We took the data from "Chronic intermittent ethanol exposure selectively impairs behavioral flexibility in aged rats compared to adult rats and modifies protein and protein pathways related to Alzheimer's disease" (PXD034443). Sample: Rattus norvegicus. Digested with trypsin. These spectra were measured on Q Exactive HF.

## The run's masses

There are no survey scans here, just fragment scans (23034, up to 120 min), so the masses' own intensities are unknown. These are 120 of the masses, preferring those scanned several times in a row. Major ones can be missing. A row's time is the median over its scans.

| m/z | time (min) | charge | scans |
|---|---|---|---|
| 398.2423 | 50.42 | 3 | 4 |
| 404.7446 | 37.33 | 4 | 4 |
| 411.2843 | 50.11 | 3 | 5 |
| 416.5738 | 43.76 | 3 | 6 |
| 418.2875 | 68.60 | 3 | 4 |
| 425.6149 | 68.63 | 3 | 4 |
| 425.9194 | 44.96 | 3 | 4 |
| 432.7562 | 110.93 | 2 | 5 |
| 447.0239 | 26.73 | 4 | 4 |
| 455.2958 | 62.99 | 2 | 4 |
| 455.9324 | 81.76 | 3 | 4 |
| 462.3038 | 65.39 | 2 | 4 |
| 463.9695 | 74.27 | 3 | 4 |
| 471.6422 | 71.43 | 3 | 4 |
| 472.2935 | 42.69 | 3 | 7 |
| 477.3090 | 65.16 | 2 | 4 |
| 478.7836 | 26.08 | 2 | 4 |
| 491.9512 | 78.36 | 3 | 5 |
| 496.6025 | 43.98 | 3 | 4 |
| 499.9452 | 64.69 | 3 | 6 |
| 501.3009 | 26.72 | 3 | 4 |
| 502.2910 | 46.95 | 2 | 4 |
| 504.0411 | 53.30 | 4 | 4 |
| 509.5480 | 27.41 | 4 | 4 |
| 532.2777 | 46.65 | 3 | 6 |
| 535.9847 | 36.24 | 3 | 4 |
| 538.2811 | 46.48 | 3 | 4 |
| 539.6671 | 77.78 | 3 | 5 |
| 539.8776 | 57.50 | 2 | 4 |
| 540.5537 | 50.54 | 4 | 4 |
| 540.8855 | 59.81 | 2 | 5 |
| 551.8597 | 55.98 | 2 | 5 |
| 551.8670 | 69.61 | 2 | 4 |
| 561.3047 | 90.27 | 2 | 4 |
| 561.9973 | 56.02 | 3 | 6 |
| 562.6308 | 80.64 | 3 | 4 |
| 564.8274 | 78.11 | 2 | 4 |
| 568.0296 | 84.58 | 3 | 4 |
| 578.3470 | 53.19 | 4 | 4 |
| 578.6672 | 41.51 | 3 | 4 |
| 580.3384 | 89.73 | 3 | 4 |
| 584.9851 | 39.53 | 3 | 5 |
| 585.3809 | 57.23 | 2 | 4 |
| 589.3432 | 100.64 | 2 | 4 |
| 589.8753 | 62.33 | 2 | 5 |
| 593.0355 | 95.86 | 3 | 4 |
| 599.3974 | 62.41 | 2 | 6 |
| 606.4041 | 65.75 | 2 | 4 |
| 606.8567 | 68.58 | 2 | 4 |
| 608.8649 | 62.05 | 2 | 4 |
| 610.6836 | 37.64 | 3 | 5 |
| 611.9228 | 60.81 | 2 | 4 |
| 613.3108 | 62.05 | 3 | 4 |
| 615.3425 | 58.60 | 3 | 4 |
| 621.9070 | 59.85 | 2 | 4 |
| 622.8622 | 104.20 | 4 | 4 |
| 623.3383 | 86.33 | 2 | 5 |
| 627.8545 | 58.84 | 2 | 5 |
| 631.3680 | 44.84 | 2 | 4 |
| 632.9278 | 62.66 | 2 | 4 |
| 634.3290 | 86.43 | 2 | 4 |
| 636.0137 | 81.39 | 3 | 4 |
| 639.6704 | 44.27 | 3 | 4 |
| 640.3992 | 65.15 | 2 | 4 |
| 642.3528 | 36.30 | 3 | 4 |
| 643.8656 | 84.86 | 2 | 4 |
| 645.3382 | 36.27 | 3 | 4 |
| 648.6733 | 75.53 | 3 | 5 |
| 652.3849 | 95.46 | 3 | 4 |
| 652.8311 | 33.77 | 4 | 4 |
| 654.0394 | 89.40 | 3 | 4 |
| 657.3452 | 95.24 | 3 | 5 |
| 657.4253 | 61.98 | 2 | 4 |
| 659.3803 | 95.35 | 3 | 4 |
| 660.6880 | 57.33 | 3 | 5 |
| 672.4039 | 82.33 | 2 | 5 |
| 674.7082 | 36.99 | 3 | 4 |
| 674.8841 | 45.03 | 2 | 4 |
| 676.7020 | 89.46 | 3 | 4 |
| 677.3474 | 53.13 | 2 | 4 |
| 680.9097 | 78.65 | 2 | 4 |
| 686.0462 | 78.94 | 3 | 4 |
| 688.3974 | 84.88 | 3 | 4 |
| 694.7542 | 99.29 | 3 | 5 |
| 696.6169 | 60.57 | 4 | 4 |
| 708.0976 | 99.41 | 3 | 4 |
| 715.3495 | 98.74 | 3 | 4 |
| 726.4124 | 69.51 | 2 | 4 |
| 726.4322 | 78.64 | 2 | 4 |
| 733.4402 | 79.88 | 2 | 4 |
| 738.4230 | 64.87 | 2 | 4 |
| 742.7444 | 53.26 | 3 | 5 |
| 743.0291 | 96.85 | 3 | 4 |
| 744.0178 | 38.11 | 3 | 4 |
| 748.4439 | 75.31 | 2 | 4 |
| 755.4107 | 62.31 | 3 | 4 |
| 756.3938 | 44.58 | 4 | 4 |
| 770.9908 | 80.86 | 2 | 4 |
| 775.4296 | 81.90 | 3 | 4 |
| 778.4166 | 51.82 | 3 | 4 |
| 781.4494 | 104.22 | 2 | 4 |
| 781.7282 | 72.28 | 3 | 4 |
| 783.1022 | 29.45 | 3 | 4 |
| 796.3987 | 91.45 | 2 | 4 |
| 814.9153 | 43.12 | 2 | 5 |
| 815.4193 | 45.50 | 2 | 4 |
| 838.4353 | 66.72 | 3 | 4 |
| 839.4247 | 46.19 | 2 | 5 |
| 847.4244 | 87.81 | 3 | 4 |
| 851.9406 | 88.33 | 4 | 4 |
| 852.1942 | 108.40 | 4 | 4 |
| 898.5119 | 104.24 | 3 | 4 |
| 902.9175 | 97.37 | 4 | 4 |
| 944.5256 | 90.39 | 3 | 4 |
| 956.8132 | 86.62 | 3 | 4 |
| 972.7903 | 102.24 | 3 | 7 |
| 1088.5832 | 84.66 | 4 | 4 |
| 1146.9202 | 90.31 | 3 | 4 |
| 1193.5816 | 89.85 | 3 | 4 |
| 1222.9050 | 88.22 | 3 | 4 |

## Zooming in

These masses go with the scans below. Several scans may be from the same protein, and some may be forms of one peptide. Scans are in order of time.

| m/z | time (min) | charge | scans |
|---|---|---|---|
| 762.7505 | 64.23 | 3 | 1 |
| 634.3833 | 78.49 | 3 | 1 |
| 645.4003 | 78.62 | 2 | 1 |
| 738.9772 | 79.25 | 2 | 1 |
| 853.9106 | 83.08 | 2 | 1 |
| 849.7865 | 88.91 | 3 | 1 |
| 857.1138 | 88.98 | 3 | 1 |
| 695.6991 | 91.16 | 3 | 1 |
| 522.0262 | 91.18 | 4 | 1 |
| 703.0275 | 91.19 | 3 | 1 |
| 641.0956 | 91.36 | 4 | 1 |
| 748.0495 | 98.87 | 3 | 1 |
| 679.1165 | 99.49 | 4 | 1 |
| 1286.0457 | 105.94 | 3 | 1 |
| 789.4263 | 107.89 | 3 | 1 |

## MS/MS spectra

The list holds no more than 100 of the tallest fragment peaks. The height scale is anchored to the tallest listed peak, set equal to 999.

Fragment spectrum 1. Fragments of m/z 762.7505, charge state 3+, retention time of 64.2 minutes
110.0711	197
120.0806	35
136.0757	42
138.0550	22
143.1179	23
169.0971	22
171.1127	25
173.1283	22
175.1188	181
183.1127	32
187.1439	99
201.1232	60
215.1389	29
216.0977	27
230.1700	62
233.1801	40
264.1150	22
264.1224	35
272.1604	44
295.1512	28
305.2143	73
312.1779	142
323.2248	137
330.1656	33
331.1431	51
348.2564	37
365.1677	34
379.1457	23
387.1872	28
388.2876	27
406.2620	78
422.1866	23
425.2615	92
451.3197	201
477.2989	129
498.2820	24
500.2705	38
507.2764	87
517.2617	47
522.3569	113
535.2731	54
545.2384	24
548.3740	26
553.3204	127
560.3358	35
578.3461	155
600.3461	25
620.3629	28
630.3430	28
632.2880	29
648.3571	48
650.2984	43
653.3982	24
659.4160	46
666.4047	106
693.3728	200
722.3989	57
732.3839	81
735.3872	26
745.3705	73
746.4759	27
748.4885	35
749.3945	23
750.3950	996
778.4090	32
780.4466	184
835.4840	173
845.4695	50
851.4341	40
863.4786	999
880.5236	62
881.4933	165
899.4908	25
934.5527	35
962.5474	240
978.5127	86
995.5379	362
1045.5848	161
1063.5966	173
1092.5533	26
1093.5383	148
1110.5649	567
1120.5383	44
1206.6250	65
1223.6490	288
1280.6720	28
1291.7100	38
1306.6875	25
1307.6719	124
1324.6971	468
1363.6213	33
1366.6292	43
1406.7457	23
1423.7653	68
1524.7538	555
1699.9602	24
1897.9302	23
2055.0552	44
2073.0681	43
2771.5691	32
Identified fragments:
| m/z | ion |
|---|---|
| 175.1188 | y(1) |
| 312.1779 | y(2) |
| 425.2615 | y(3) |
| 553.3204 | y(4) |
| 666.4047 | y(5) |
| 780.4466 | y(6) |
| 881.4933 | y(7) |
| 995.5379 | y(8) |
| 1110.5649 | y(9) |
| 1223.6490 | y(10) |
| 1324.6971 | y(11) |
| 1423.7653 | y(12) |
| 406.2620 | b(1) |
| 477.2989 | b(2) |
| 578.3461 | b(3) |
| 693.3728 | b(4) |
| 750.3950 | b(5) |
| 863.4786 | b(6) |
| 962.5474 | b(7) |
| 1063.5966 | b(8) |
| 1291.7100 | b(10) |
| 295.1512 | y(2)-NH3 |
| 978.5127 | y(8)-NH3 |
| 1092.5533 | y(9)-H2O |
| 1093.5383 | y(9)-NH3 |
| 1206.6250 | y(10)-NH3 |
| 1306.6875 | y(11)-H2O |
| 1307.6719 | y(11)-NH3 |
| 1406.7457 | y(12)-NH3 |
| 560.3358 | b(3)-H2O |
| 732.3839 | b(5)-H2O |
| 845.4695 | b(6)-H2O |
| 1045.5848 | b(8)-H2O |
| 722.3989 | a(5) |
| 835.4840 | a(6) |
| 934.5527 | a(7) |
| 143.1179 | internal GL-CO |
| 171.1127 | internal GL |
| 173.1283 | internal VT-CO |
| 183.1127 | internal VT-H2O |
| 187.1439 | internal TL-CO |
| 201.1232 | internal VT |
| 215.1389 | internal TL |
| 216.0977 | internal NT |
| 330.1656 | internal TLD |
| 387.1872 | internal TN[Deamidated]GL |
| 110.0711 | Imm-H |
| 305.2143 | cleaved tag |
Peptide: [TMTpro]-TATN[Deamidated]GLVTLDNTNLQIHR (confidence 0.99)
Protein: HECT domain E3 ubiquitin protein ligase 4 (Hectd4, A0A8I5ZZM0)

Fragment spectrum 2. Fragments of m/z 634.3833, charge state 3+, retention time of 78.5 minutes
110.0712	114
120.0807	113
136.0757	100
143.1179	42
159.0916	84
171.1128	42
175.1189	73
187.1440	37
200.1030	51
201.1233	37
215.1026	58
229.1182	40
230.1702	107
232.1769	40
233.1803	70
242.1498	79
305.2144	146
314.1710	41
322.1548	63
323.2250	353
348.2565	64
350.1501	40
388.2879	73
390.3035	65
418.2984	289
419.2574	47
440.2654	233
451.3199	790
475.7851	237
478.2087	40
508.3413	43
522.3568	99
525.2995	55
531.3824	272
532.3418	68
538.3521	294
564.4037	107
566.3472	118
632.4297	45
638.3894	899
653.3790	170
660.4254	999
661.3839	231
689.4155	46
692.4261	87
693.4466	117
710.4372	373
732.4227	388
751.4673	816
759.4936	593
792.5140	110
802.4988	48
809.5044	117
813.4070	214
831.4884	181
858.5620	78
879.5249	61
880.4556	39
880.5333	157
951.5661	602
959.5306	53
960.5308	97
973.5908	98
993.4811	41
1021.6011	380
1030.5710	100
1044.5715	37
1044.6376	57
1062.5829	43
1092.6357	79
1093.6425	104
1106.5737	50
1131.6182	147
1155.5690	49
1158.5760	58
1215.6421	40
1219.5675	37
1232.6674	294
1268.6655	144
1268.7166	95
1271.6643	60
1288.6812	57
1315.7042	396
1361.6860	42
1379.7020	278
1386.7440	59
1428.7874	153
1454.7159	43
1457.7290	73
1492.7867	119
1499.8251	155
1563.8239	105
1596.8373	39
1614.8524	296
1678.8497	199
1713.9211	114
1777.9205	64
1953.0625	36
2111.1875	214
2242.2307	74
Identified fragments:
| m/z | ion |
|---|---|
| 451.3199 | y(1) |
| 538.3521 | y(2) |
| 710.4372 | y(4) |
| 809.5044 | y(5) |
| 525.2995 | b(2) |
| 638.3894 | b(3) |
| 751.4673 | b(4) |
| 879.5249 | b(5) |
| 1021.6011 | b(7) |
| 1092.6357 | b(8) |
| 692.4261 | y(4)-H2O |
| 242.1498 | internal AAV |
| 136.0757 | Imm-Y |
| 305.2144 | cleaved tag |
| 1093.6425 | b(8) iso1 |
Peptide: [TMTpro]-YGLIQAAAVATSK[TMTpro] (confidence 0.99)
Protein: Plexin-B1 (Plxnb1, D3ZDX5)
Another precursor seems to contribute: [TMTpro]-NLEAVETLGSTSTIC[Carbamidomethyl]SDK[TMTpro] (4+), giving b(2) 532.3418, y(2) 566.3472, y(3) 653.3790, b(3) 661.3839, b(4) 732.4227, y(4) 813.4070, b(5) 831.4884, b(6) 960.5308

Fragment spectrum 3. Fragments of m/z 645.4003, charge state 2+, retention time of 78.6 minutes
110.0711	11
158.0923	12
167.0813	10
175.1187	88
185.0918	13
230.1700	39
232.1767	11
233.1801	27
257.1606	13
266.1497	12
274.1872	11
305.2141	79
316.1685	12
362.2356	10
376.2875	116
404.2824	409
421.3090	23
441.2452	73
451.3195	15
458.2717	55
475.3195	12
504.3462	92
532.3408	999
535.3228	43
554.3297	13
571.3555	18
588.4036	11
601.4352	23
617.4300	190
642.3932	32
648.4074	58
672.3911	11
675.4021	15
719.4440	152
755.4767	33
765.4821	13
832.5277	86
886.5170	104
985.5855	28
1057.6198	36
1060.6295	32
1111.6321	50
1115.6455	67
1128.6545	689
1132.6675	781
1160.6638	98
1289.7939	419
Identified fragments:
| m/z | ion |
|---|---|
| 175.1187 | y(1) |
| 274.1872 | y(2) |
| 458.2717 | y(4) |
| 571.3555 | y(5) |
| 642.3932 | y(6) |
| 755.4767 | y(7) |
| 886.5170 | y(8) |
| 404.2824 | b(1) |
| 535.3228 | b(2) |
| 648.4074 | b(3) |
| 719.4440 | b(4) |
| 832.5277 | b(5) |
| 158.0923 | y(1)-NH3 |
| 257.1606 | y(2)-NH3 |
| 441.2452 | y(4)-NH3 |
| 554.3297 | y(5)-NH3 |
| 376.2875 | a(1) |
| 1289.7939 | precursor |
| 316.1685 | internal MLA |
| 305.2141 | cleaved tag |
Peptide: [TMTpro]-VMLALPSVR (confidence 0.99)
Protein: Protein phosphatase 1 regulatory subunit 7 (Ppp1r7, Q5HZV9)

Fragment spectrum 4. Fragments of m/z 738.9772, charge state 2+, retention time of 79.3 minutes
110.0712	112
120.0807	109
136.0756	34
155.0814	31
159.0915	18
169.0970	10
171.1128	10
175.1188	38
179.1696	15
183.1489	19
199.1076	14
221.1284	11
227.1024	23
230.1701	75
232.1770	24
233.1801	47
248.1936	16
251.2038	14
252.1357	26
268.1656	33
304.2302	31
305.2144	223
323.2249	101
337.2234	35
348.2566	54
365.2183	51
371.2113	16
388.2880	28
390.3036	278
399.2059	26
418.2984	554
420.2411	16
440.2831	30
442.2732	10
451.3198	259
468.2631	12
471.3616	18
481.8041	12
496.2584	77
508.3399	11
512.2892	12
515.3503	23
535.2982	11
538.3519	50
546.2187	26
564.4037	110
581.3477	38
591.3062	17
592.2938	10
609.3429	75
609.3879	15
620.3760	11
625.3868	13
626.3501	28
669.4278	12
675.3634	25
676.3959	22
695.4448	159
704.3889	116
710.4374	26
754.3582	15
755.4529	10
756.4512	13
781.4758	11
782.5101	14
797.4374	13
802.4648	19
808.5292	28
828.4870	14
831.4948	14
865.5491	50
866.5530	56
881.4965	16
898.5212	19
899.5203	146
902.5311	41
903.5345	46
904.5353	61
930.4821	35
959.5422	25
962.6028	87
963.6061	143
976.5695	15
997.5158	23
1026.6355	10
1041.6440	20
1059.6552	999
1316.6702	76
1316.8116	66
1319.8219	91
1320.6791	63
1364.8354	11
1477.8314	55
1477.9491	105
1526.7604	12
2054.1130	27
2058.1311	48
Identified fragments:
| m/z | ion |
|---|---|
| 451.3198 | y(1) |
| 564.4037 | y(2) |
| 695.4448 | y(3) |
| 808.5292 | y(4) |
| 865.5491 | y(5) |
| 962.6028 | y(6) |
| 481.8041 | y(6)^2 |
| 1059.6552 | y(7) |
| 418.2984 | b(1) |
| 515.3503 | b(2) |
| 669.4278 | b(4) |
| 782.5101 | b(5) |
| 1026.6355 | b(7) |
| 390.3036 | a(1) |
| 155.0814 | internal PG |
| 171.1128 | internal GI |
| 252.1357 | internal PPG |
| 268.1656 | internal PGI |
| 365.2183 | internal PPGI |
| 399.2059 | internal PGIM |
| 496.2584 | internal PPGIM |
| 512.2892 | internal PGIMI |
| 609.3429 | internal PPGIMI |
| 305.2144 | cleaved tag |
| 866.5530 | y(5) iso1 |
Peptide: [TMTpro]-LPPGIMIK[TMTpro] (confidence 0.99)
Protein: HECT domain E3 ubiquitin protein ligase 4 (Hectd4, A0A8I5ZZM0)

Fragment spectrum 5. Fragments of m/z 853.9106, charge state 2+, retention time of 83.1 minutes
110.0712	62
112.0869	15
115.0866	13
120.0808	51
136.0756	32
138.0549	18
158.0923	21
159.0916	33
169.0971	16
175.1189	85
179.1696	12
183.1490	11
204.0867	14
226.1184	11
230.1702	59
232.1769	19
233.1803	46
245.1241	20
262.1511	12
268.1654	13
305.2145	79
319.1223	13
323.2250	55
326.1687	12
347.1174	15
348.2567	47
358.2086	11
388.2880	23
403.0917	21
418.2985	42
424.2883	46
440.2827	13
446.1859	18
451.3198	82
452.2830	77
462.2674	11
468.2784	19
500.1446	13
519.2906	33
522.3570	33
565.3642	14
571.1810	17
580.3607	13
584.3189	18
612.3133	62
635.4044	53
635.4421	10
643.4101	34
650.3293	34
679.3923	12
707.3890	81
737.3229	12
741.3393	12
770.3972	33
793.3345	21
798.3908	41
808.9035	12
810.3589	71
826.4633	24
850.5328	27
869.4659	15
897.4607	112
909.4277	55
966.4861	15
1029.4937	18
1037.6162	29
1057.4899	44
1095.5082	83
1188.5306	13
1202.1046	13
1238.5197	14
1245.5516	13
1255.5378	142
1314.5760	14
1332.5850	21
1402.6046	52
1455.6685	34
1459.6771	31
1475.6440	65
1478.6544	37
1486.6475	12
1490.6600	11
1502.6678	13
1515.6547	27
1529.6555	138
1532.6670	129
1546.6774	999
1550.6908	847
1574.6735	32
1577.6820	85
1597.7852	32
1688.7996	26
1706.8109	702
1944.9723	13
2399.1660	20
Identified fragments:
| m/z | ion |
|---|---|
| 175.1189 | y(1) |
| 262.1511 | y(2) |
| 462.2674 | y(4) |
| 519.2906 | y(5) |
| 650.3293 | y(6) |
| 810.3589 | y(7) |
| 909.4277 | y(8) |
| 1095.5082 | y(9) |
| 1255.5378 | y(10) |
| 452.2830 | b(1) |
| 612.3133 | b(2) |
| 798.3908 | b(3) |
| 897.4607 | b(4) |
| 1057.4899 | b(5) |
| 1188.5306 | b(6) |
| 1245.5516 | b(7) |
| 1332.5850 | b(8) |
| 158.0923 | y(1)-NH3 |
| 245.1241 | y(2)-NH3 |
| 358.2086 | y(3)-NH3 |
| 793.3345 | y(7)-NH3 |
| 1238.5197 | y(10)-NH3 |
| 1314.5760 | b(8)-H2O |
| 424.2883 | a(1) |
| 584.3189 | a(2) |
| 770.3972 | a(3) |
| 869.4659 | a(4) |
| 1029.4937 | a(5) |
| 1706.8109 | precursor |
| 446.1859 | internal C[Carbamidomethyl]WV |
| 112.0869 | Imm-R-NH3 |
| 120.0808 | Imm-F |
| 159.0916 | Imm-W |
| 305.2145 | cleaved tag |
Peptide: [TMTpro]-FC[Carbamidomethyl]WVC[Carbamidomethyl]MGSLSR (confidence 0.99)
Protein: E3 ubiquitin-protein ligase RNF14 (Rnf14, A6J3G1)

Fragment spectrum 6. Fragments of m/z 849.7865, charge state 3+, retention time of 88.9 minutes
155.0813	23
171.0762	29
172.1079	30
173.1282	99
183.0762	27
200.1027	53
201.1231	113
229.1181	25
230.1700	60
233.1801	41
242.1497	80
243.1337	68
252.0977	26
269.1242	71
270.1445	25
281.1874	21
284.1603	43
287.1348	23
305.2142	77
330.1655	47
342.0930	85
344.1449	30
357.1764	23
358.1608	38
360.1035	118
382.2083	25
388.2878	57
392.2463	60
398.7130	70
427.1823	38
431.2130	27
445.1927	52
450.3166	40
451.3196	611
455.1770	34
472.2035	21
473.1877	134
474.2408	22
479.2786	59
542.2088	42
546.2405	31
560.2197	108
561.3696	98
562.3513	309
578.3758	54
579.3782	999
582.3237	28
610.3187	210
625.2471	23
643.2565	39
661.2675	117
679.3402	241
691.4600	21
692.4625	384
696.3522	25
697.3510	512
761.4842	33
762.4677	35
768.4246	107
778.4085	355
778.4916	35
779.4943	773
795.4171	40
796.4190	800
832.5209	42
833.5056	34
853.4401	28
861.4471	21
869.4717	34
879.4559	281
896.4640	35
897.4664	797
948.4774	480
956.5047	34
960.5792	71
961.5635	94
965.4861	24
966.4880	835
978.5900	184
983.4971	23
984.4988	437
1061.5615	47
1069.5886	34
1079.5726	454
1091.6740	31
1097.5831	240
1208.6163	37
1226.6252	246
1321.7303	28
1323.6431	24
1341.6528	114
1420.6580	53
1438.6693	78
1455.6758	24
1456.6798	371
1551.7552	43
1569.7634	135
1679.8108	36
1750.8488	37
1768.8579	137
Identified fragments:
| m/z | ion |
|---|---|
| 451.3196 | y(1) |
| 579.3782 | y(2) |
| 692.4625 | y(3) |
| 779.4943 | y(4) |
| 978.5900 | y(6) |
| 1091.6740 | y(7) |
| 1321.7303 | y(9) |
| 392.2463 | b(1) |
| 479.2786 | b(2) |
| 610.3187 | b(3) |
| 697.3510 | b(4) |
| 796.4190 | b(5) |
| 897.4664 | b(6) |
| 984.4988 | b(7) |
| 1097.5831 | b(8) |
| 1226.6252 | b(9) |
| 1341.6528 | b(10) |
| 1456.6798 | b(11) |
| 1569.7634 | b(12) |
| 1768.8579 | b(14) |
| 561.3696 | y(2)-H2O |
| 562.3513 | y(2)-NH3 |
| 761.4842 | y(4)-H2O |
| 762.4677 | y(4)-NH3 |
| 832.5209 | y(5)-H2O |
| 833.5056 | y(5)-NH3 |
| 960.5792 | y(6)-H2O |
| 961.5635 | y(6)-NH3 |
| 679.3402 | b(4)-H2O |
| 778.4085 | b(5)-H2O |
| 879.4559 | b(6)-H2O |
| 966.4880 | b(7)-H2O |
| 1079.5726 | b(8)-H2O |
| 1208.6163 | b(9)-H2O |
| 1323.6431 | b(10)-H2O |
| 1438.6693 | b(11)-H2O |
| 1551.7552 | b(12)-H2O |
| 1679.8108 | b(13)-H2O |
| 1750.8488 | b(14)-H2O |
| 582.3237 | a(3) |
| 768.4246 | a(5) |
| 869.4717 | a(6) |
| 956.5047 | a(7) |
| 1069.5886 | a(8) |
| 172.1079 | internal QA-CO |
| 173.1282 | internal VT-CO |
| 200.1027 | internal QA |
| 201.1231 | internal VT |
| 229.1181 | internal DL |
| 242.1497 | internal LQ |
| 243.1337 | internal LE |
| 269.1242 | internal QAS-H2O |
| 287.1348 | internal QAS |
| 330.1655 | internal SLE |
| 342.0930 | internal EDD-H2O |
| 344.1449 | internal DDL |
| 357.1764 | internal DLQ |
| 358.1608 | internal LED |
| 360.1035 | internal EDD |
| 431.2130 | internal TSLE |
| 445.1927 | internal SLED |
| 472.2035 | internal DDLQ |
| 473.1877 | internal LEDD |
| 305.2142 | cleaved tag |
Peptide: [TMTpro]-SSMSVTSLEDDLQASIQK[TMTpro] (confidence 0.99)
Protein: Sideroflexin-1 (Sfxn1, Q63965)

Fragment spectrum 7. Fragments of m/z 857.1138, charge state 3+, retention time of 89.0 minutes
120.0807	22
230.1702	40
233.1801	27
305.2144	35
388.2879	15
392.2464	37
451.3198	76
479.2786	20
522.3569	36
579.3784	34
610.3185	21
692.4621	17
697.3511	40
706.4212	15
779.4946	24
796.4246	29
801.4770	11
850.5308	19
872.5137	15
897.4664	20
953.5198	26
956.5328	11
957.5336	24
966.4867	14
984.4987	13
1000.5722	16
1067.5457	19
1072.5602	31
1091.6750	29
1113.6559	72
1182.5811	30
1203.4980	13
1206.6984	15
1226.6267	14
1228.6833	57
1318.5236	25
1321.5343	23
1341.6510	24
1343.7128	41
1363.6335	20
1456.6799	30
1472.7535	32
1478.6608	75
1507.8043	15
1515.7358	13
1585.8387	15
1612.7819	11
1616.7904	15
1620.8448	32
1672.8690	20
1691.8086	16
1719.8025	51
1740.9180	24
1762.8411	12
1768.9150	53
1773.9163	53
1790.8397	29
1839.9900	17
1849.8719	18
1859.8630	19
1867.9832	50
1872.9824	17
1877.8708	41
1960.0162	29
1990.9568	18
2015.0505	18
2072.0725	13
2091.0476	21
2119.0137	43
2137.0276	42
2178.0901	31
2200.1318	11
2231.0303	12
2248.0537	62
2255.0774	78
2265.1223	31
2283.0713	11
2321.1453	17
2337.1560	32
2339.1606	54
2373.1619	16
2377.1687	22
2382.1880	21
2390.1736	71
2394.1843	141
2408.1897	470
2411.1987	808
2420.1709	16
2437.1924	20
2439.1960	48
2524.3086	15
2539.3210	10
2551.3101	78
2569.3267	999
Against scan 6, this peptide measures about 21.98 Da heavier. The peaks in common include scan 6's b(7), b(9), b(10), y(1), y(2), y(3), y(4) and y(7). Moved by the same mass: scan 6's b(11) to 1478.6608, b(14) to 1790.8397, y(9) to 1343.7128.
Identified fragments:
| m/z | ion |
|---|---|
| 451.3198 | y(1) |
| 579.3784 | y(2) |
| 692.4621 | y(3) |
| 779.4946 | y(4) |
| 850.5308 | y(5) |
| 1091.6750 | y(7) |
| 1228.6833 | y(8) |
| 1343.7128 | y(9) |
| 1472.7535 | y(10) |
| 1585.8387 | y(11) |
| 1672.8690 | y(12) |
| 1773.9163 | y(13) |
| 1872.9824 | y(14) |
| 1960.0162 | y(15) |
| 2091.0476 | y(16) |
| 2178.0901 | y(17) |
| 392.2464 | b(1) |
| 479.2786 | b(2) |
| 610.3185 | b(3) |
| 697.3511 | b(4) |
| 796.4246 | b(5) |
| 897.4664 | b(6) |
| 984.4987 | b(7) |
| 1226.6267 | b(9) |
| 1341.6510 | b(10) |
| 1478.6608 | b(11) |
| 1719.8025 | b(13) |
| 1790.8397 | b(14) |
| 1877.8708 | b(15) |
| 1990.9568 | b(16) |
| 2119.0137 | b(17) |
| 966.4867 | b(7)-H2O |
| 1859.8630 | b(15)-H2O |
| 1691.8086 | a(13) |
| 1762.8411 | a(14) |
| 1849.8719 | a(15) |
| 2569.3267 | precursor |
| 305.2144 | cleaved tag |
Peptide: [TMTpro]-SSMSVTSLEDDLQASIQK[TMTpro] with a sodium ion in place of a proton (+21.982 Da) (unlocalised) (confidence 0.90)
Protein: Sideroflexin-1 (Sfxn1, Q63965)

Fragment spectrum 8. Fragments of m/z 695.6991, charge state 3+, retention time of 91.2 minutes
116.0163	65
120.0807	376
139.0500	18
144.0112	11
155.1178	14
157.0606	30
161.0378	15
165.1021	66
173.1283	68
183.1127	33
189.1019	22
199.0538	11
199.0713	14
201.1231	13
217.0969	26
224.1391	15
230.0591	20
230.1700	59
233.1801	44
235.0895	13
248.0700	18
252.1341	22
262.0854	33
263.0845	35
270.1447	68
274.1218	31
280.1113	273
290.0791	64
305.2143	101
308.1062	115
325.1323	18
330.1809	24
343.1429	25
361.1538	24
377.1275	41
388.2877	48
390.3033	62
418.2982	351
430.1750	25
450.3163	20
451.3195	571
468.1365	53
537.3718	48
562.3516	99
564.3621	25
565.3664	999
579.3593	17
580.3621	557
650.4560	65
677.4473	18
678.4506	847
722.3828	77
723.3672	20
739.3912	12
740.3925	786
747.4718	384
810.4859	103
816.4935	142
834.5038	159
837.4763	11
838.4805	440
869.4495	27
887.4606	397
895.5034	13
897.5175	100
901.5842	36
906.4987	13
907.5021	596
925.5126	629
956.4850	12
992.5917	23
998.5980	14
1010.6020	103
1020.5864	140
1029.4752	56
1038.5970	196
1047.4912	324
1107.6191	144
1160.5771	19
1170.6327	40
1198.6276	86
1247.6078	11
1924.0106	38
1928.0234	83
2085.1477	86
Identified fragments:
| m/z | ion |
|---|---|
| 451.3195 | y(1) |
| 580.3621 | y(2) |
| 740.3925 | y(3) |
| 887.4606 | y(4) |
| 1047.4912 | y(5) |
| 1160.5771 | y(6) |
| 1247.6078 | y(7) |
| 418.2982 | b(1) |
| 565.3664 | b(2) |
| 678.4506 | b(3) |
| 838.4805 | b(4) |
| 925.5126 | b(5) |
| 1038.5970 | b(6) |
| 1198.6276 | b(7) |
| 562.3516 | y(2)-H2O |
| 722.3828 | y(3)-H2O |
| 723.3672 | y(3)-NH3 |
| 869.4495 | y(4)-H2O |
| 1029.4752 | y(5)-H2O |
| 907.5021 | b(5)-H2O |
| 1020.5864 | b(6)-H2O |
| 390.3033 | a(1) |
| 537.3718 | a(2) |
| 650.4560 | a(3) |
| 810.4859 | a(4) |
| 897.5175 | a(5) |
| 1010.6020 | a(6) |
| 1170.6327 | a(7) |
| 173.1283 | internal SI-CO |
| 183.1127 | internal SI-H2O |
| 201.1231 | internal SI |
| 230.0591 | internal C[Carbamidomethyl]S-H2O |
| 248.0700 | internal C[Carbamidomethyl]S |
| 262.0854 | internal C[Carbamidomethyl]E-CO |
| 274.1218 | internal LC[Carbamidomethyl] |
| 280.1113 | internal C[Carbamidomethyl]F-CO |
| 290.0791 | internal C[Carbamidomethyl]E |
| 308.1062 | internal C[Carbamidomethyl]F |
| 343.1429 | internal LC[Carbamidomethyl]S-H2O |
| 361.1538 | internal LC[Carbamidomethyl]S |
| 468.1365 | internal C[Carbamidomethyl]FC[Carbamidomethyl] |
| 120.0807 | Imm-F |
| 305.2143 | cleaved tag |
Peptide: [TMTpro]-LFLC[Carbamidomethyl]SIC[Carbamidomethyl]FC[Carbamidomethyl]EK[TMTpro] (confidence 0.99)
Protein: E3 ubiquitin-protein ligase RNF14 (Rnf14, A6J3G1)

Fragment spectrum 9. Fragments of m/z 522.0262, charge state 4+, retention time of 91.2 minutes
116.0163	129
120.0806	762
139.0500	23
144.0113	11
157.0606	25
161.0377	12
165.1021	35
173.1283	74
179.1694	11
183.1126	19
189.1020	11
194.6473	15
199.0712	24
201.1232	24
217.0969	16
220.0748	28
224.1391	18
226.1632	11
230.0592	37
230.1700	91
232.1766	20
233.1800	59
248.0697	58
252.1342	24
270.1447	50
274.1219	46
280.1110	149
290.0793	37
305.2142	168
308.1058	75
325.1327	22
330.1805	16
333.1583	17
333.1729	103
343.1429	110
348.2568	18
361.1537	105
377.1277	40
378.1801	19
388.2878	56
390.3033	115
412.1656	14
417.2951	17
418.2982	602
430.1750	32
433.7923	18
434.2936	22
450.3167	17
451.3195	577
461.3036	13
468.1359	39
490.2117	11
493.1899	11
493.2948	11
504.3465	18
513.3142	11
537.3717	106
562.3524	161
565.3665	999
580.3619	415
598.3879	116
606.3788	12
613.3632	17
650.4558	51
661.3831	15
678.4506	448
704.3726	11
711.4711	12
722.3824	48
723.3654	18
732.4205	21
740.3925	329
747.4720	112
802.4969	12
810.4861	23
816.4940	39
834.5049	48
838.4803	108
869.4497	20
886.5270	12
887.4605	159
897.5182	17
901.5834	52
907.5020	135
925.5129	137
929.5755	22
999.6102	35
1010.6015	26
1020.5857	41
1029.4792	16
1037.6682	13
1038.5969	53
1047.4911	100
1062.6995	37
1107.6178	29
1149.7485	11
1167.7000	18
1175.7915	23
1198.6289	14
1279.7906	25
The same neutral mass as scan 8, at another charge and at about the same time. Recurring here: that scan's b(5), b(6), b(7), y(1), y(2), y(3), y(4) and y(5).
Identified fragments:
| m/z | ion |
|---|---|
| 451.3195 | y(1) |
| 226.1632 | y(1)^2 |
| 580.3619 | y(2) |
| 740.3925 | y(3) |
| 887.4605 | y(4) |
| 1047.4911 | y(5) |
| 418.2982 | b(1) |
| 565.3665 | b(2) |
| 678.4506 | b(3) |
| 838.4803 | b(4) |
| 925.5129 | b(5) |
| 1038.5969 | b(6) |
| 1198.6289 | b(7) |
| 434.2936 | y(1)-NH3 |
| 562.3524 | y(2)-H2O |
| 722.3824 | y(3)-H2O |
| 723.3654 | y(3)-NH3 |
| 869.4497 | y(4)-H2O |
| 1029.4792 | y(5)-H2O |
| 907.5020 | b(5)-H2O |
| 1020.5857 | b(6)-H2O |
| 390.3033 | a(1) |
| 537.3717 | a(2) |
| 650.4558 | a(3) |
| 810.4861 | a(4) |
| 897.5182 | a(5) |
| 1010.6015 | a(6) |
| 173.1283 | internal SI-CO |
| 183.1126 | internal SI-H2O |
| 201.1232 | internal SI |
| 220.0748 | internal C[Carbamidomethyl]S-CO |
| 230.0592 | internal C[Carbamidomethyl]S-H2O |
| 248.0697 | internal C[Carbamidomethyl]S |
| 274.1219 | internal LC[Carbamidomethyl] |
| 280.1110 | internal C[Carbamidomethyl]F-CO |
| 290.0793 | internal C[Carbamidomethyl]E |
| 308.1058 | internal C[Carbamidomethyl]F |
| 343.1429 | internal LC[Carbamidomethyl]S-H2O |
| 361.1537 | internal LC[Carbamidomethyl]S |
| 468.1359 | internal C[Carbamidomethyl]FC[Carbamidomethyl] |
| 120.0806 | Imm-F |
| 305.2142 | cleaved tag |
Peptide: [TMTpro]-LFLC[Carbamidomethyl]SIC[Carbamidomethyl]FC[Carbamidomethyl]EK[TMTpro] (confidence 0.99)
Protein: E3 ubiquitin-protein ligase RNF14 (Rnf14, A6J3G1)

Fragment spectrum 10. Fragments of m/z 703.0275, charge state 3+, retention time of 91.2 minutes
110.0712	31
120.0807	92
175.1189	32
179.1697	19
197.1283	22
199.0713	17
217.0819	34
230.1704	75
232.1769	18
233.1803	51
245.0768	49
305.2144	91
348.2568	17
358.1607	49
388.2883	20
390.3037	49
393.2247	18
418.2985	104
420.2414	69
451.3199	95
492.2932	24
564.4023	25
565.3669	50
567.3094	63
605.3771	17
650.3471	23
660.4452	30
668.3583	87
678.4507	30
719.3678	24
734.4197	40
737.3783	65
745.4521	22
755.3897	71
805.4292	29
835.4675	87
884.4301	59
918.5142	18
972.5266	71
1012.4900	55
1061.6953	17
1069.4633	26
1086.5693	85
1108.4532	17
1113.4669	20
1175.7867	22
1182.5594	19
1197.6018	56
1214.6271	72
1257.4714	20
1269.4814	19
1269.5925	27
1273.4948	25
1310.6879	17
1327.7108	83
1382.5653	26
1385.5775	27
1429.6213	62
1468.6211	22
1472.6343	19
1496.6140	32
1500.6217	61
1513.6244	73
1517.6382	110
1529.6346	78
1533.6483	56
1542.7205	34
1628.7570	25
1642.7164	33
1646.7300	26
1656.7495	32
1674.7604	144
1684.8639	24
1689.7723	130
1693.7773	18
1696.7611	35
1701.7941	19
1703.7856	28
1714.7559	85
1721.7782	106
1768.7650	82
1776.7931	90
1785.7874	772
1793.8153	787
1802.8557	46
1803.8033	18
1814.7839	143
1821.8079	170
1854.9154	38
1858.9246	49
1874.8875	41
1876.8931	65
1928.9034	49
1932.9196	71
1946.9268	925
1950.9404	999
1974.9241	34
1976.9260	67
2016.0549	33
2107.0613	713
Identified fragments:
| m/z | ion |
|---|---|
| 451.3199 | y(1) |
| 1182.5594 | y(6) |
| 1269.5925 | y(7) |
| 1429.6213 | y(8) |
| 1689.7723 | y(10) |
| 418.2985 | b(1) |
| 565.3669 | b(2) |
| 678.4507 | b(3) |
| 1656.7495 | b(10) |
| 660.4452 | b(3)-H2O |
| 390.3037 | a(1) |
| 1628.7570 | a(10) |
| 2107.0613 | precursor |
| 120.0807 | Imm-F |
| 305.2144 | cleaved tag |
Peptide: [TMTpro]-LFLC[Carbamidomethyl]SIC[Carbamidomethyl]FC[Carbamidomethyl]EK[TMTpro] + a sodium ion in place of a proton (+21.982 Da) (site open) (confidence 0.40); or something unlisted (confidence 0.60)
Protein: E3 ubiquitin-protein ligase RNF14 (Rnf14, A6J3G1), if the peptide is right

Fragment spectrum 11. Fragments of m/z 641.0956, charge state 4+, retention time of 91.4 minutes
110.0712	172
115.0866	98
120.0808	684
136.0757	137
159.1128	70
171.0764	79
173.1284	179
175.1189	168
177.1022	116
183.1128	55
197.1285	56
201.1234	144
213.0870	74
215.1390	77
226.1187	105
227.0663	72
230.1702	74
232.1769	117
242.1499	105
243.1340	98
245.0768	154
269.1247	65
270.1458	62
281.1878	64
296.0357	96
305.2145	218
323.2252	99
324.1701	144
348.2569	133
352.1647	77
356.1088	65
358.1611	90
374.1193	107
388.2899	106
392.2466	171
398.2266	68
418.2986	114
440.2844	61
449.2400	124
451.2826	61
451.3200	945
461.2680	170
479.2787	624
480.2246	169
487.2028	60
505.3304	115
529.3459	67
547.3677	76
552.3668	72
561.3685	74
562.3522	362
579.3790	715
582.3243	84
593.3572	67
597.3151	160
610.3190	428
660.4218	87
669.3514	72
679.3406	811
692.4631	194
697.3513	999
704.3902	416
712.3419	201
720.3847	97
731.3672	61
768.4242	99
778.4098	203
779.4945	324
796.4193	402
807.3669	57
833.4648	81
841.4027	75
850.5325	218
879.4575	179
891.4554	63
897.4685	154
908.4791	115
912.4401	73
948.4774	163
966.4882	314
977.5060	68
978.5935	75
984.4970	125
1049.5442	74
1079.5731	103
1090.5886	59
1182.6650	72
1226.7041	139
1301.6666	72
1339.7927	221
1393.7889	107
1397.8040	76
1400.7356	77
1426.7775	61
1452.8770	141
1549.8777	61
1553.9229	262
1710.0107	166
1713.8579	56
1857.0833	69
Identified fragments:
| m/z | ion |
|---|---|
| 451.3200 | y(1) |
| 579.3790 | y(2) |
| 692.4631 | y(3) |
| 779.4945 | y(4) |
| 850.5325 | y(5) |
| 978.5935 | y(6) |
| 392.2466 | b(1) |
| 479.2787 | b(2) |
| 610.3190 | b(3) |
| 697.3513 | b(4) |
| 796.4193 | b(5) |
| 897.4685 | b(6) |
| 984.4970 | b(7) |
| 561.3685 | y(2)-H2O |
| 562.3522 | y(2)-NH3 |
| 461.2680 | b(2)-H2O |
| 679.3406 | b(4)-H2O |
| 778.4098 | b(5)-H2O |
| 879.4575 | b(6)-H2O |
| 966.4882 | b(7)-H2O |
| 1079.5731 | b(8)-H2O |
| 451.2826 | a(2) |
| 582.3243 | a(3) |
| 669.3514 | a(4) |
| 768.4242 | a(5) |
| 173.1284 | internal VT-CO |
| 183.1128 | internal VT-H2O |
| 201.1234 | internal VT |
| 215.1390 | internal LE-CO |
| 227.0663 | internal ED-H2O |
| 242.1499 | internal LQ |
| 243.1340 | internal LE |
| 245.0768 | internal ED |
| 356.1088 | internal EDE-H2O |
| 358.1611 | internal LED |
| 374.1193 | internal EDE |
| 487.2028 | internal LEDE |
| 305.2145 | cleaved tag |
Peptide: [TMTpro]-SSMSVTSLEDELQASIQK[TMTpro] (confidence 0.99)
Protein: a variant or close relative of Sideroflexin-1 (Sfxn1, Q63965)

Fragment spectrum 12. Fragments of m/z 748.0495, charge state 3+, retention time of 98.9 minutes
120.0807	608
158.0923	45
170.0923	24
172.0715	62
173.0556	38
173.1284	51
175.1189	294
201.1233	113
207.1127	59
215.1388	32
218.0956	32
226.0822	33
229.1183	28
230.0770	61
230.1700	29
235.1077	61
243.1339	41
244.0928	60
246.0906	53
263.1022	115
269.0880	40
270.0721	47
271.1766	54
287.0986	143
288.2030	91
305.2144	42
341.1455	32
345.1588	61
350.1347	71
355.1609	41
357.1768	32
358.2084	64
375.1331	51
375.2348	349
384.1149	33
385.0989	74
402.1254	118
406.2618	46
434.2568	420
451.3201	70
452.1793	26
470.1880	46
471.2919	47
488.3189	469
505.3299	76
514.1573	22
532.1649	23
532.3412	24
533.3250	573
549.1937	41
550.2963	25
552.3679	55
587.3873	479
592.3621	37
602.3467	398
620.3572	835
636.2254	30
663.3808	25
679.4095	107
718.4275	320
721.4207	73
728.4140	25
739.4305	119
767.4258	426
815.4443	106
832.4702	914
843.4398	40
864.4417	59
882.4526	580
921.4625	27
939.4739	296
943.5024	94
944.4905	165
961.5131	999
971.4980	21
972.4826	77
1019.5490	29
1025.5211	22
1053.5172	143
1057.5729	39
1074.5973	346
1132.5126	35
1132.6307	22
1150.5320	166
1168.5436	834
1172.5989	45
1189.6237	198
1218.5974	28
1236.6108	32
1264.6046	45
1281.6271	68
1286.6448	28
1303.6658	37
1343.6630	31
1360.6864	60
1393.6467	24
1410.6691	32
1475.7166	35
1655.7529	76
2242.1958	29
Identified fragments:
| m/z | ion |
|---|---|
| 175.1189 | y(1) |
| 288.2030 | y(2) |
| 375.2348 | y(3) |
| 488.3189 | y(4) |
| 587.3873 | y(5) |
| 718.4275 | y(6) |
| 832.4702 | y(7) |
| 961.5131 | y(8) |
| 1074.5973 | y(9) |
| 1189.6237 | y(10) |
| 1303.6658 | y(11) |
| 1360.6864 | y(12) |
| 1475.7166 | y(13) |
| 434.2568 | b(1) |
| 533.3250 | b(2) |
| 620.3572 | b(3) |
| 767.4258 | b(4) |
| 882.4526 | b(5) |
| 939.4739 | b(6) |
| 1053.5172 | b(7) |
| 1168.5436 | b(8) |
| 1281.6271 | b(9) |
| 1410.6691 | b(10) |
| 1655.7529 | b(12) |
| 158.0923 | y(1)-NH3 |
| 271.1766 | y(2)-NH3 |
| 358.2084 | y(3)-NH3 |
| 471.2919 | y(4)-NH3 |
| 815.4443 | y(7)-NH3 |
| 943.5024 | y(8)-H2O |
| 944.4905 | y(8)-NH3 |
| 1057.5729 | y(9)-NH3 |
| 1172.5989 | y(10)-NH3 |
| 1286.6448 | y(11)-NH3 |
| 1343.6630 | y(12)-NH3 |
| 602.3467 | b(3)-H2O |
| 864.4417 | b(5)-H2O |
| 921.4625 | b(6)-H2O |
| 1150.5320 | b(8)-H2O |
| 1264.6046 | b(9)-NH3 |
| 1393.6467 | b(10)-NH3 |
| 406.2618 | a(1) |
| 505.3299 | a(2) |
| 592.3621 | a(3) |
| 739.4305 | a(4) |
| 1025.5211 | a(7) |
| 172.0715 | internal GN |
| 173.0556 | internal DG |
| 173.1284 | internal LS-CO |
| 201.1233 | internal LS |
| 207.1127 | internal SF-CO |
| 215.1388 | internal LE-CO |
| 218.0956 | internal NM-CO |
| 226.0822 | internal EN-H2O |
| 229.1183 | internal DL |
| 230.0770 | internal ND |
| 235.1077 | internal SF |
| 243.1339 | internal LE |
| 244.0928 | internal EN |
| 246.0906 | internal NM |
| 263.1022 | internal FD |
| 287.0986 | internal DGN |
| 345.1588 | internal NMV |
| 350.1347 | internal SFD |
| 357.1768 | internal LEN |
| 375.1331 | internal ENM |
| 402.1254 | internal DGND |
| 120.0807 | Imm-F |
| 305.2144 | cleaved tag |
Peptide: [TMTpro]-EVSFDGNDLENMVLSLR (confidence 0.99)
Protein: HECT domain E3 ubiquitin protein ligase 4 (Hectd4, A0A8I5ZZM0)

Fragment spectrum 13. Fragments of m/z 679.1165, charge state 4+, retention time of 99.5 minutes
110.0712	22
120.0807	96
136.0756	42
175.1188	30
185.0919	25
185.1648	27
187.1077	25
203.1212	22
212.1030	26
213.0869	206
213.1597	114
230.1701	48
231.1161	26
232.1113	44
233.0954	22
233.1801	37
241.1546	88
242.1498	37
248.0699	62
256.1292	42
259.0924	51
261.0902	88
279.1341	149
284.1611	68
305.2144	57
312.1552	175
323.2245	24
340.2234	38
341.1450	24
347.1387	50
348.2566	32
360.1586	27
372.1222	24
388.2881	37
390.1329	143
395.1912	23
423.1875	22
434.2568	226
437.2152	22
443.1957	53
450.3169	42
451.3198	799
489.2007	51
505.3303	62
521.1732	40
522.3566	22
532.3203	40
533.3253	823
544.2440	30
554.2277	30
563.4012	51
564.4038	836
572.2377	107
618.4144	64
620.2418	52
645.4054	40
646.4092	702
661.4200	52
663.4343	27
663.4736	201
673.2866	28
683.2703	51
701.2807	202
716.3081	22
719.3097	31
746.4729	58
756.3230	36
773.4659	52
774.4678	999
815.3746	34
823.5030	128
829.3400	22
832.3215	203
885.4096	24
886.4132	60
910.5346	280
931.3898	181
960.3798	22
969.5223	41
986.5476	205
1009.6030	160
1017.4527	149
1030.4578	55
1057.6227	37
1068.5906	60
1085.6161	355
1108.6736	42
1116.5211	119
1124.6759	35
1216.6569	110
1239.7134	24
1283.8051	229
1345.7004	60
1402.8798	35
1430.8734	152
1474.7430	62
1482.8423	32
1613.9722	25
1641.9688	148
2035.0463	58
Identified fragments:
| m/z | ion |
|---|---|
| 451.3198 | y(1) |
| 564.4038 | y(2) |
| 663.4736 | y(3) |
| 823.5030 | y(4) |
| 910.5346 | y(5) |
| 1009.6030 | y(6) |
| 1108.6736 | y(7) |
| 1239.7134 | y(8) |
| 434.2568 | b(1) |
| 533.3253 | b(2) |
| 646.4092 | b(3) |
| 774.4678 | b(4) |
| 986.5476 | b(6) |
| 1085.6161 | b(7) |
| 1216.6569 | b(8) |
| 1345.7004 | b(9) |
| 1474.7430 | b(10) |
| 969.5223 | b(6)-NH3 |
| 1068.5906 | b(7)-NH3 |
| 505.3303 | a(2) |
| 618.4144 | a(3) |
| 746.4729 | a(4) |
| 1057.6227 | a(7) |
| 185.0919 | internal PD-CO |
| 185.1648 | internal VI-CO |
| 187.1077 | internal VS |
| 203.1212 | internal VM-CO |
| 213.0869 | internal PD |
| 213.1597 | internal VI |
| 231.1161 | internal VM |
| 233.0954 | internal ME-CO |
| 242.1498 | internal IQ |
| 248.0699 | internal SC[Carbamidomethyl] |
| 259.0924 | internal EE |
| 261.0902 | internal ME |
| 312.1552 | internal PDV |
| 341.1450 | internal QPD |
| 347.1387 | internal VSC[Carbamidomethyl] |
| 360.1586 | internal VME |
| 372.1222 | internal MEE-H2O |
| 390.1329 | internal MEE |
| 443.1957 | internal PDVM |
| 489.2007 | internal VMEE |
| 521.1732 | internal MEEM |
| 572.2377 | internal PDVME |
| 701.2807 | internal PDVMEE |
| 305.2144 | cleaved tag |
Peptide: [TMTpro]-EVIQPDVMEEMVVSC[Carbamidomethyl]VIK[TMTpro] (confidence 0.99)
Protein: HECT domain E3 ubiquitin protein ligase 4 (Hectd4, A0A8I5ZZM0)

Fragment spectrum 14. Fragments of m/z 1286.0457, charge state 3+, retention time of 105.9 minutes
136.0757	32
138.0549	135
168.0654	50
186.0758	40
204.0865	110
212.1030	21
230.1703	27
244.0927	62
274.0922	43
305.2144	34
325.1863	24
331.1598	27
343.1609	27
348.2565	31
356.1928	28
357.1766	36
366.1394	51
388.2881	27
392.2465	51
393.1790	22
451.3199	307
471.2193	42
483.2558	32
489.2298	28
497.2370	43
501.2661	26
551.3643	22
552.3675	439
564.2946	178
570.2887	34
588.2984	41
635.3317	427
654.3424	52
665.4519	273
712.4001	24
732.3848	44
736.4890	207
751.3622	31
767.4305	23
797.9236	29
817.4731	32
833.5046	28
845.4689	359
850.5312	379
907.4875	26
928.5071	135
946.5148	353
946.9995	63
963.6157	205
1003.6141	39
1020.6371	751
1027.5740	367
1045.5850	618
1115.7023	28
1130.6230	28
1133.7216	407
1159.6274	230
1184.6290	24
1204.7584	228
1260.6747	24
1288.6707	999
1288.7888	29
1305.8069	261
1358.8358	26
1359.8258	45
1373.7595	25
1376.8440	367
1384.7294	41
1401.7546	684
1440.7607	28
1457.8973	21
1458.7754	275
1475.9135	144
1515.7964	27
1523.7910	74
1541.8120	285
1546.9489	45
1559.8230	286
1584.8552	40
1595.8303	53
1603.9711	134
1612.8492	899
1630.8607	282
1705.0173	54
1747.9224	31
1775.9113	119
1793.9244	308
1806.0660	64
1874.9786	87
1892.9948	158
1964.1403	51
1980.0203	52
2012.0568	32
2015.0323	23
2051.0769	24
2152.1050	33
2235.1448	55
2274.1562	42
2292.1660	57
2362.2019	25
Identified fragments:
| m/z | ion |
|---|---|
| 451.3199 | y(1) |
| 552.3675 | y(2) |
| 665.4519 | y(3) |
| 736.4890 | y(4) |
| 850.5312 | y(5) |
| 963.6157 | y(6) |
| 1020.6371 | y(7) |
| 1133.7216 | y(8) |
| 1204.7584 | y(9) |
| 1305.8069 | y(10) |
| 1376.8440 | y(11) |
| 1475.9135 | y(12) |
| 1546.9489 | y(13) |
| 1603.9711 | y(14) |
| 1705.0173 | y(15) |
| 1806.0660 | y(16) |
| 1964.1403 | y(18) |
| 392.2465 | b(1) |
| 564.2946 | b(3) |
| 635.3317 | b(4) |
| 732.3848 | b(5) |
| 845.4689 | b(6) |
| 946.5148 | b(7) |
| 1045.5850 | b(8) |
| 1159.6274 | b(9) |
| 1288.6707 | b(10) |
| 1401.7546 | b(11) |
| 1458.7754 | b(12) |
| 1559.8230 | b(13) |
| 1630.8607 | b(14) |
| 1793.9244 | b(15) |
| 1892.9948 | b(16) |
| 1980.0203 | b(17) |
| 2051.0769 | b(18) |
| 2152.1050 | b(19) |
| 833.5046 | y(5)-NH3 |
| 1003.6141 | y(7)-NH3 |
| 1115.7023 | y(8)-H2O |
| 1288.7888 | y(10)-NH3 |
| 1358.8358 | y(11)-H2O |
| 1359.8258 | y(11)-NH3 |
| 1457.8973 | y(12)-H2O |
| 928.5071 | b(7)-H2O |
| 1027.5740 | b(8)-H2O |
| 1384.7294 | b(11)-NH3 |
| 1440.7607 | b(12)-H2O |
| 1541.8120 | b(13)-H2O |
| 1612.8492 | b(14)-H2O |
| 1775.9113 | b(15)-H2O |
| 1874.9786 | b(16)-H2O |
| 2235.1448 | b(20)-H2O |
| 2292.1660 | b(21)-H2O |
| 817.4731 | a(6) |
| 1260.6747 | a(10) |
| 1373.7595 | a(11) |
| 244.0927 | internal NE |
| 331.1598 | internal ATTG |
| 343.1609 | internal VNE |
| 356.1928 | internal GLNA |
| 357.1766 | internal NEL |
| 393.1790 | internal GTAY |
| 654.3424 | internal PLTVNE |
| 136.0757 | Imm-Y |
| 305.2144 | cleaved tag |
Peptide: [TMTpro]-SGDAPLTVNELGTAYVSATTGAVATALGLNALTK[TMTpro] (confidence 0.99)
Protein: Sideroflexin-1 (Sfxn1, Q63965)

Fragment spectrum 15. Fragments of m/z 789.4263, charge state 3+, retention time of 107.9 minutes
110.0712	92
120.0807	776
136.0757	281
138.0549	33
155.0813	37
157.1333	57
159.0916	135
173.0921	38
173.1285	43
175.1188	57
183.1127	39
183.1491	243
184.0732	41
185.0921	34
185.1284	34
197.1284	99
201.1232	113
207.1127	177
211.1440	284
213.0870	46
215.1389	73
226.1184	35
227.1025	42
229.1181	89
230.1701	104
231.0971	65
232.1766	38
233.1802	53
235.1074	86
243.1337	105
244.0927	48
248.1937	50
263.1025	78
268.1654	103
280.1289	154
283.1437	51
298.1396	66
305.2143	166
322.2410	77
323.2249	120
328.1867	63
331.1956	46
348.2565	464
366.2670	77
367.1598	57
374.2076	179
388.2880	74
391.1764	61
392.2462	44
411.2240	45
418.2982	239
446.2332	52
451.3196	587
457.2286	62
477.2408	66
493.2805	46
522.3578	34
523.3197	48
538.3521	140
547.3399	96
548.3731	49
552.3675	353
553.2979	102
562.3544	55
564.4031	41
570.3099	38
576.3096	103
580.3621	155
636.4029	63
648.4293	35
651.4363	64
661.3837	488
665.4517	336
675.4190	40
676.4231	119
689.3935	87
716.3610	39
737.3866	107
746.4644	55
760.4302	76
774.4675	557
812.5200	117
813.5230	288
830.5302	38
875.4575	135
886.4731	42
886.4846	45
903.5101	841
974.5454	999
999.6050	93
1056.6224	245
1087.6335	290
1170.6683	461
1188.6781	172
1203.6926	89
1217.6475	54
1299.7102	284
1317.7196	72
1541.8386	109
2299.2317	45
Identified fragments:
| m/z | ion |
|---|---|
| 280.1289 | y(2) |
| 367.1598 | y(3) |
| 418.2982 | b(1) |
| 547.3399 | b(2) |
| 661.3837 | b(3) |
| 774.4675 | b(4) |
| 903.5101 | b(5) |
| 974.5454 | b(6) |
| 1087.6335 | b(7) |
| 1188.6781 | b(8) |
| 1317.7196 | b(9) |
| 263.1025 | y(2)-NH3 |
| 886.4846 | b(5)-NH3 |
| 1170.6683 | b(8)-H2O |
| 1299.7102 | b(9)-H2O |
| 1541.8386 | b(11)-H2O |
| 157.1333 | internal AL-CO |
| 173.1285 | internal IS-CO |
| 183.1127 | internal IS-H2O |
| 185.1284 | internal AL |
| 197.1284 | internal LT-H2O |
| 201.1232 | internal IS |
| 207.1127 | internal SF-CO |
| 213.0870 | internal TE-H2O |
| 215.1389 | internal LT |
| 229.1181 | internal EV |
| 231.0971 | internal TE |
| 235.1074 | internal SF |
| 243.1337 | internal LE |
| 244.0927 | internal EN |
| 328.1867 | internal VLD |
| 457.2286 | internal EVLD |
| 120.0807 | Imm-F |
| 305.2143 | cleaved tag |
Peptide: [TMTpro]-IENLEALTELEVLDISFN (confidence 0.99)
Protein: Protein phosphatase 1 regulatory subunit 7 (Ppp1r7, Q5HZV9)

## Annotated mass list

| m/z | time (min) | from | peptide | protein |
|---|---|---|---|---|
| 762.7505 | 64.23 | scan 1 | [TMTpro]-TATN[Deamidated]GLVTLDNTNLQIHR | Hectd4 |
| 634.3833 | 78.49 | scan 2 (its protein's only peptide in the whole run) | [TMTpro]-YGLIQAAAVATSK[TMTpro] | Plxnb1 (rests on one peptide) |
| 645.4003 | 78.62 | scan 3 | [TMTpro]-VMLALPSVR | Ppp1r7 |
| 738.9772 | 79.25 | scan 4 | [TMTpro]-LPPGIMIK[TMTpro] | Hectd4 |
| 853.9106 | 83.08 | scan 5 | [TMTpro]-FC[Carbamidomethyl]WVC[Carbamidomethyl]MGSLSR | Rnf14 |
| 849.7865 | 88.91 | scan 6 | [TMTpro]-SSMSVTSLEDDLQASIQK[TMTpro] | Sfxn1 |
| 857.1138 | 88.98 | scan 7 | [TMTpro]-SSMSVTSLEDDLQASIQK[TMTpro] plus a sodium ion in place of a proton (+21.982 Da), site not determined | Sfxn1 |
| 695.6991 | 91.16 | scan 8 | [TMTpro]-LFLC[Carbamidomethyl]SIC[Carbamidomethyl]FC[Carbamidomethyl]EK[TMTpro] | Rnf14 |
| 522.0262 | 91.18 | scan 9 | [TMTpro]-LFLC[Carbamidomethyl]SIC[Carbamidomethyl]FC[Carbamidomethyl]EK[TMTpro] | Rnf14 |
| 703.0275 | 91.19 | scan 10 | [TMTpro]-LFLC[Carbamidomethyl]SIC[Carbamidomethyl]FC[Carbamidomethyl]EK[TMTpro] plus a sodium ion in place of a proton (+21.982 Da), site not determined (only a guess) | Rnf14, if the peptide is right |
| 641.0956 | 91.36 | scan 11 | [TMTpro]-SSMSVTSLEDELQASIQK[TMTpro] | a variant or close relative of Sfxn1 |
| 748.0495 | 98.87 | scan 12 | [TMTpro]-EVSFDGNDLENMVLSLR | Hectd4 |
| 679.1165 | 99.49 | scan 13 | [TMTpro]-EVIQPDVMEEMVVSC[Carbamidomethyl]VIK[TMTpro] | Hectd4 |
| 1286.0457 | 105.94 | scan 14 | [TMTpro]-SGDAPLTVNELGTAYVSATTGAVATALGLNALTK[TMTpro] | Sfxn1 |
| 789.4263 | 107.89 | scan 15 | [TMTpro]-IENLEALTELEVLDISFN | Ppp1r7 |

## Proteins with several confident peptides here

- Scans 1, 4, 12 and 13: 4 peptides of HECT domain E3 ubiquitin protein ligase 4 (Hectd4, A0A8I5ZZM0). These scans cover residues 1377-1384, 1402-1419, 1514-1530 and 2928-2945 of its 4506 residues.
- Scans 3 and 15: 2 peptides of Protein phosphatase 1 regulatory subunit 7 (Ppp1r7, Q5HZV9). These scans cover residues 135-152 and 343-351 of its 360 residues.
- Scans 5, 8 and 9: 2 peptides of E3 ubiquitin-protein ligase RNF14 (Rnf14, A6J3G1). These scans cover residues 222-232 and 434-444 of its 479 residues. Scan 10 may belong here too.
- Scans 6, 7, 11 and 14: 3 peptides of Sideroflexin-1 (Sfxn1, Q63965) or of its close relatives.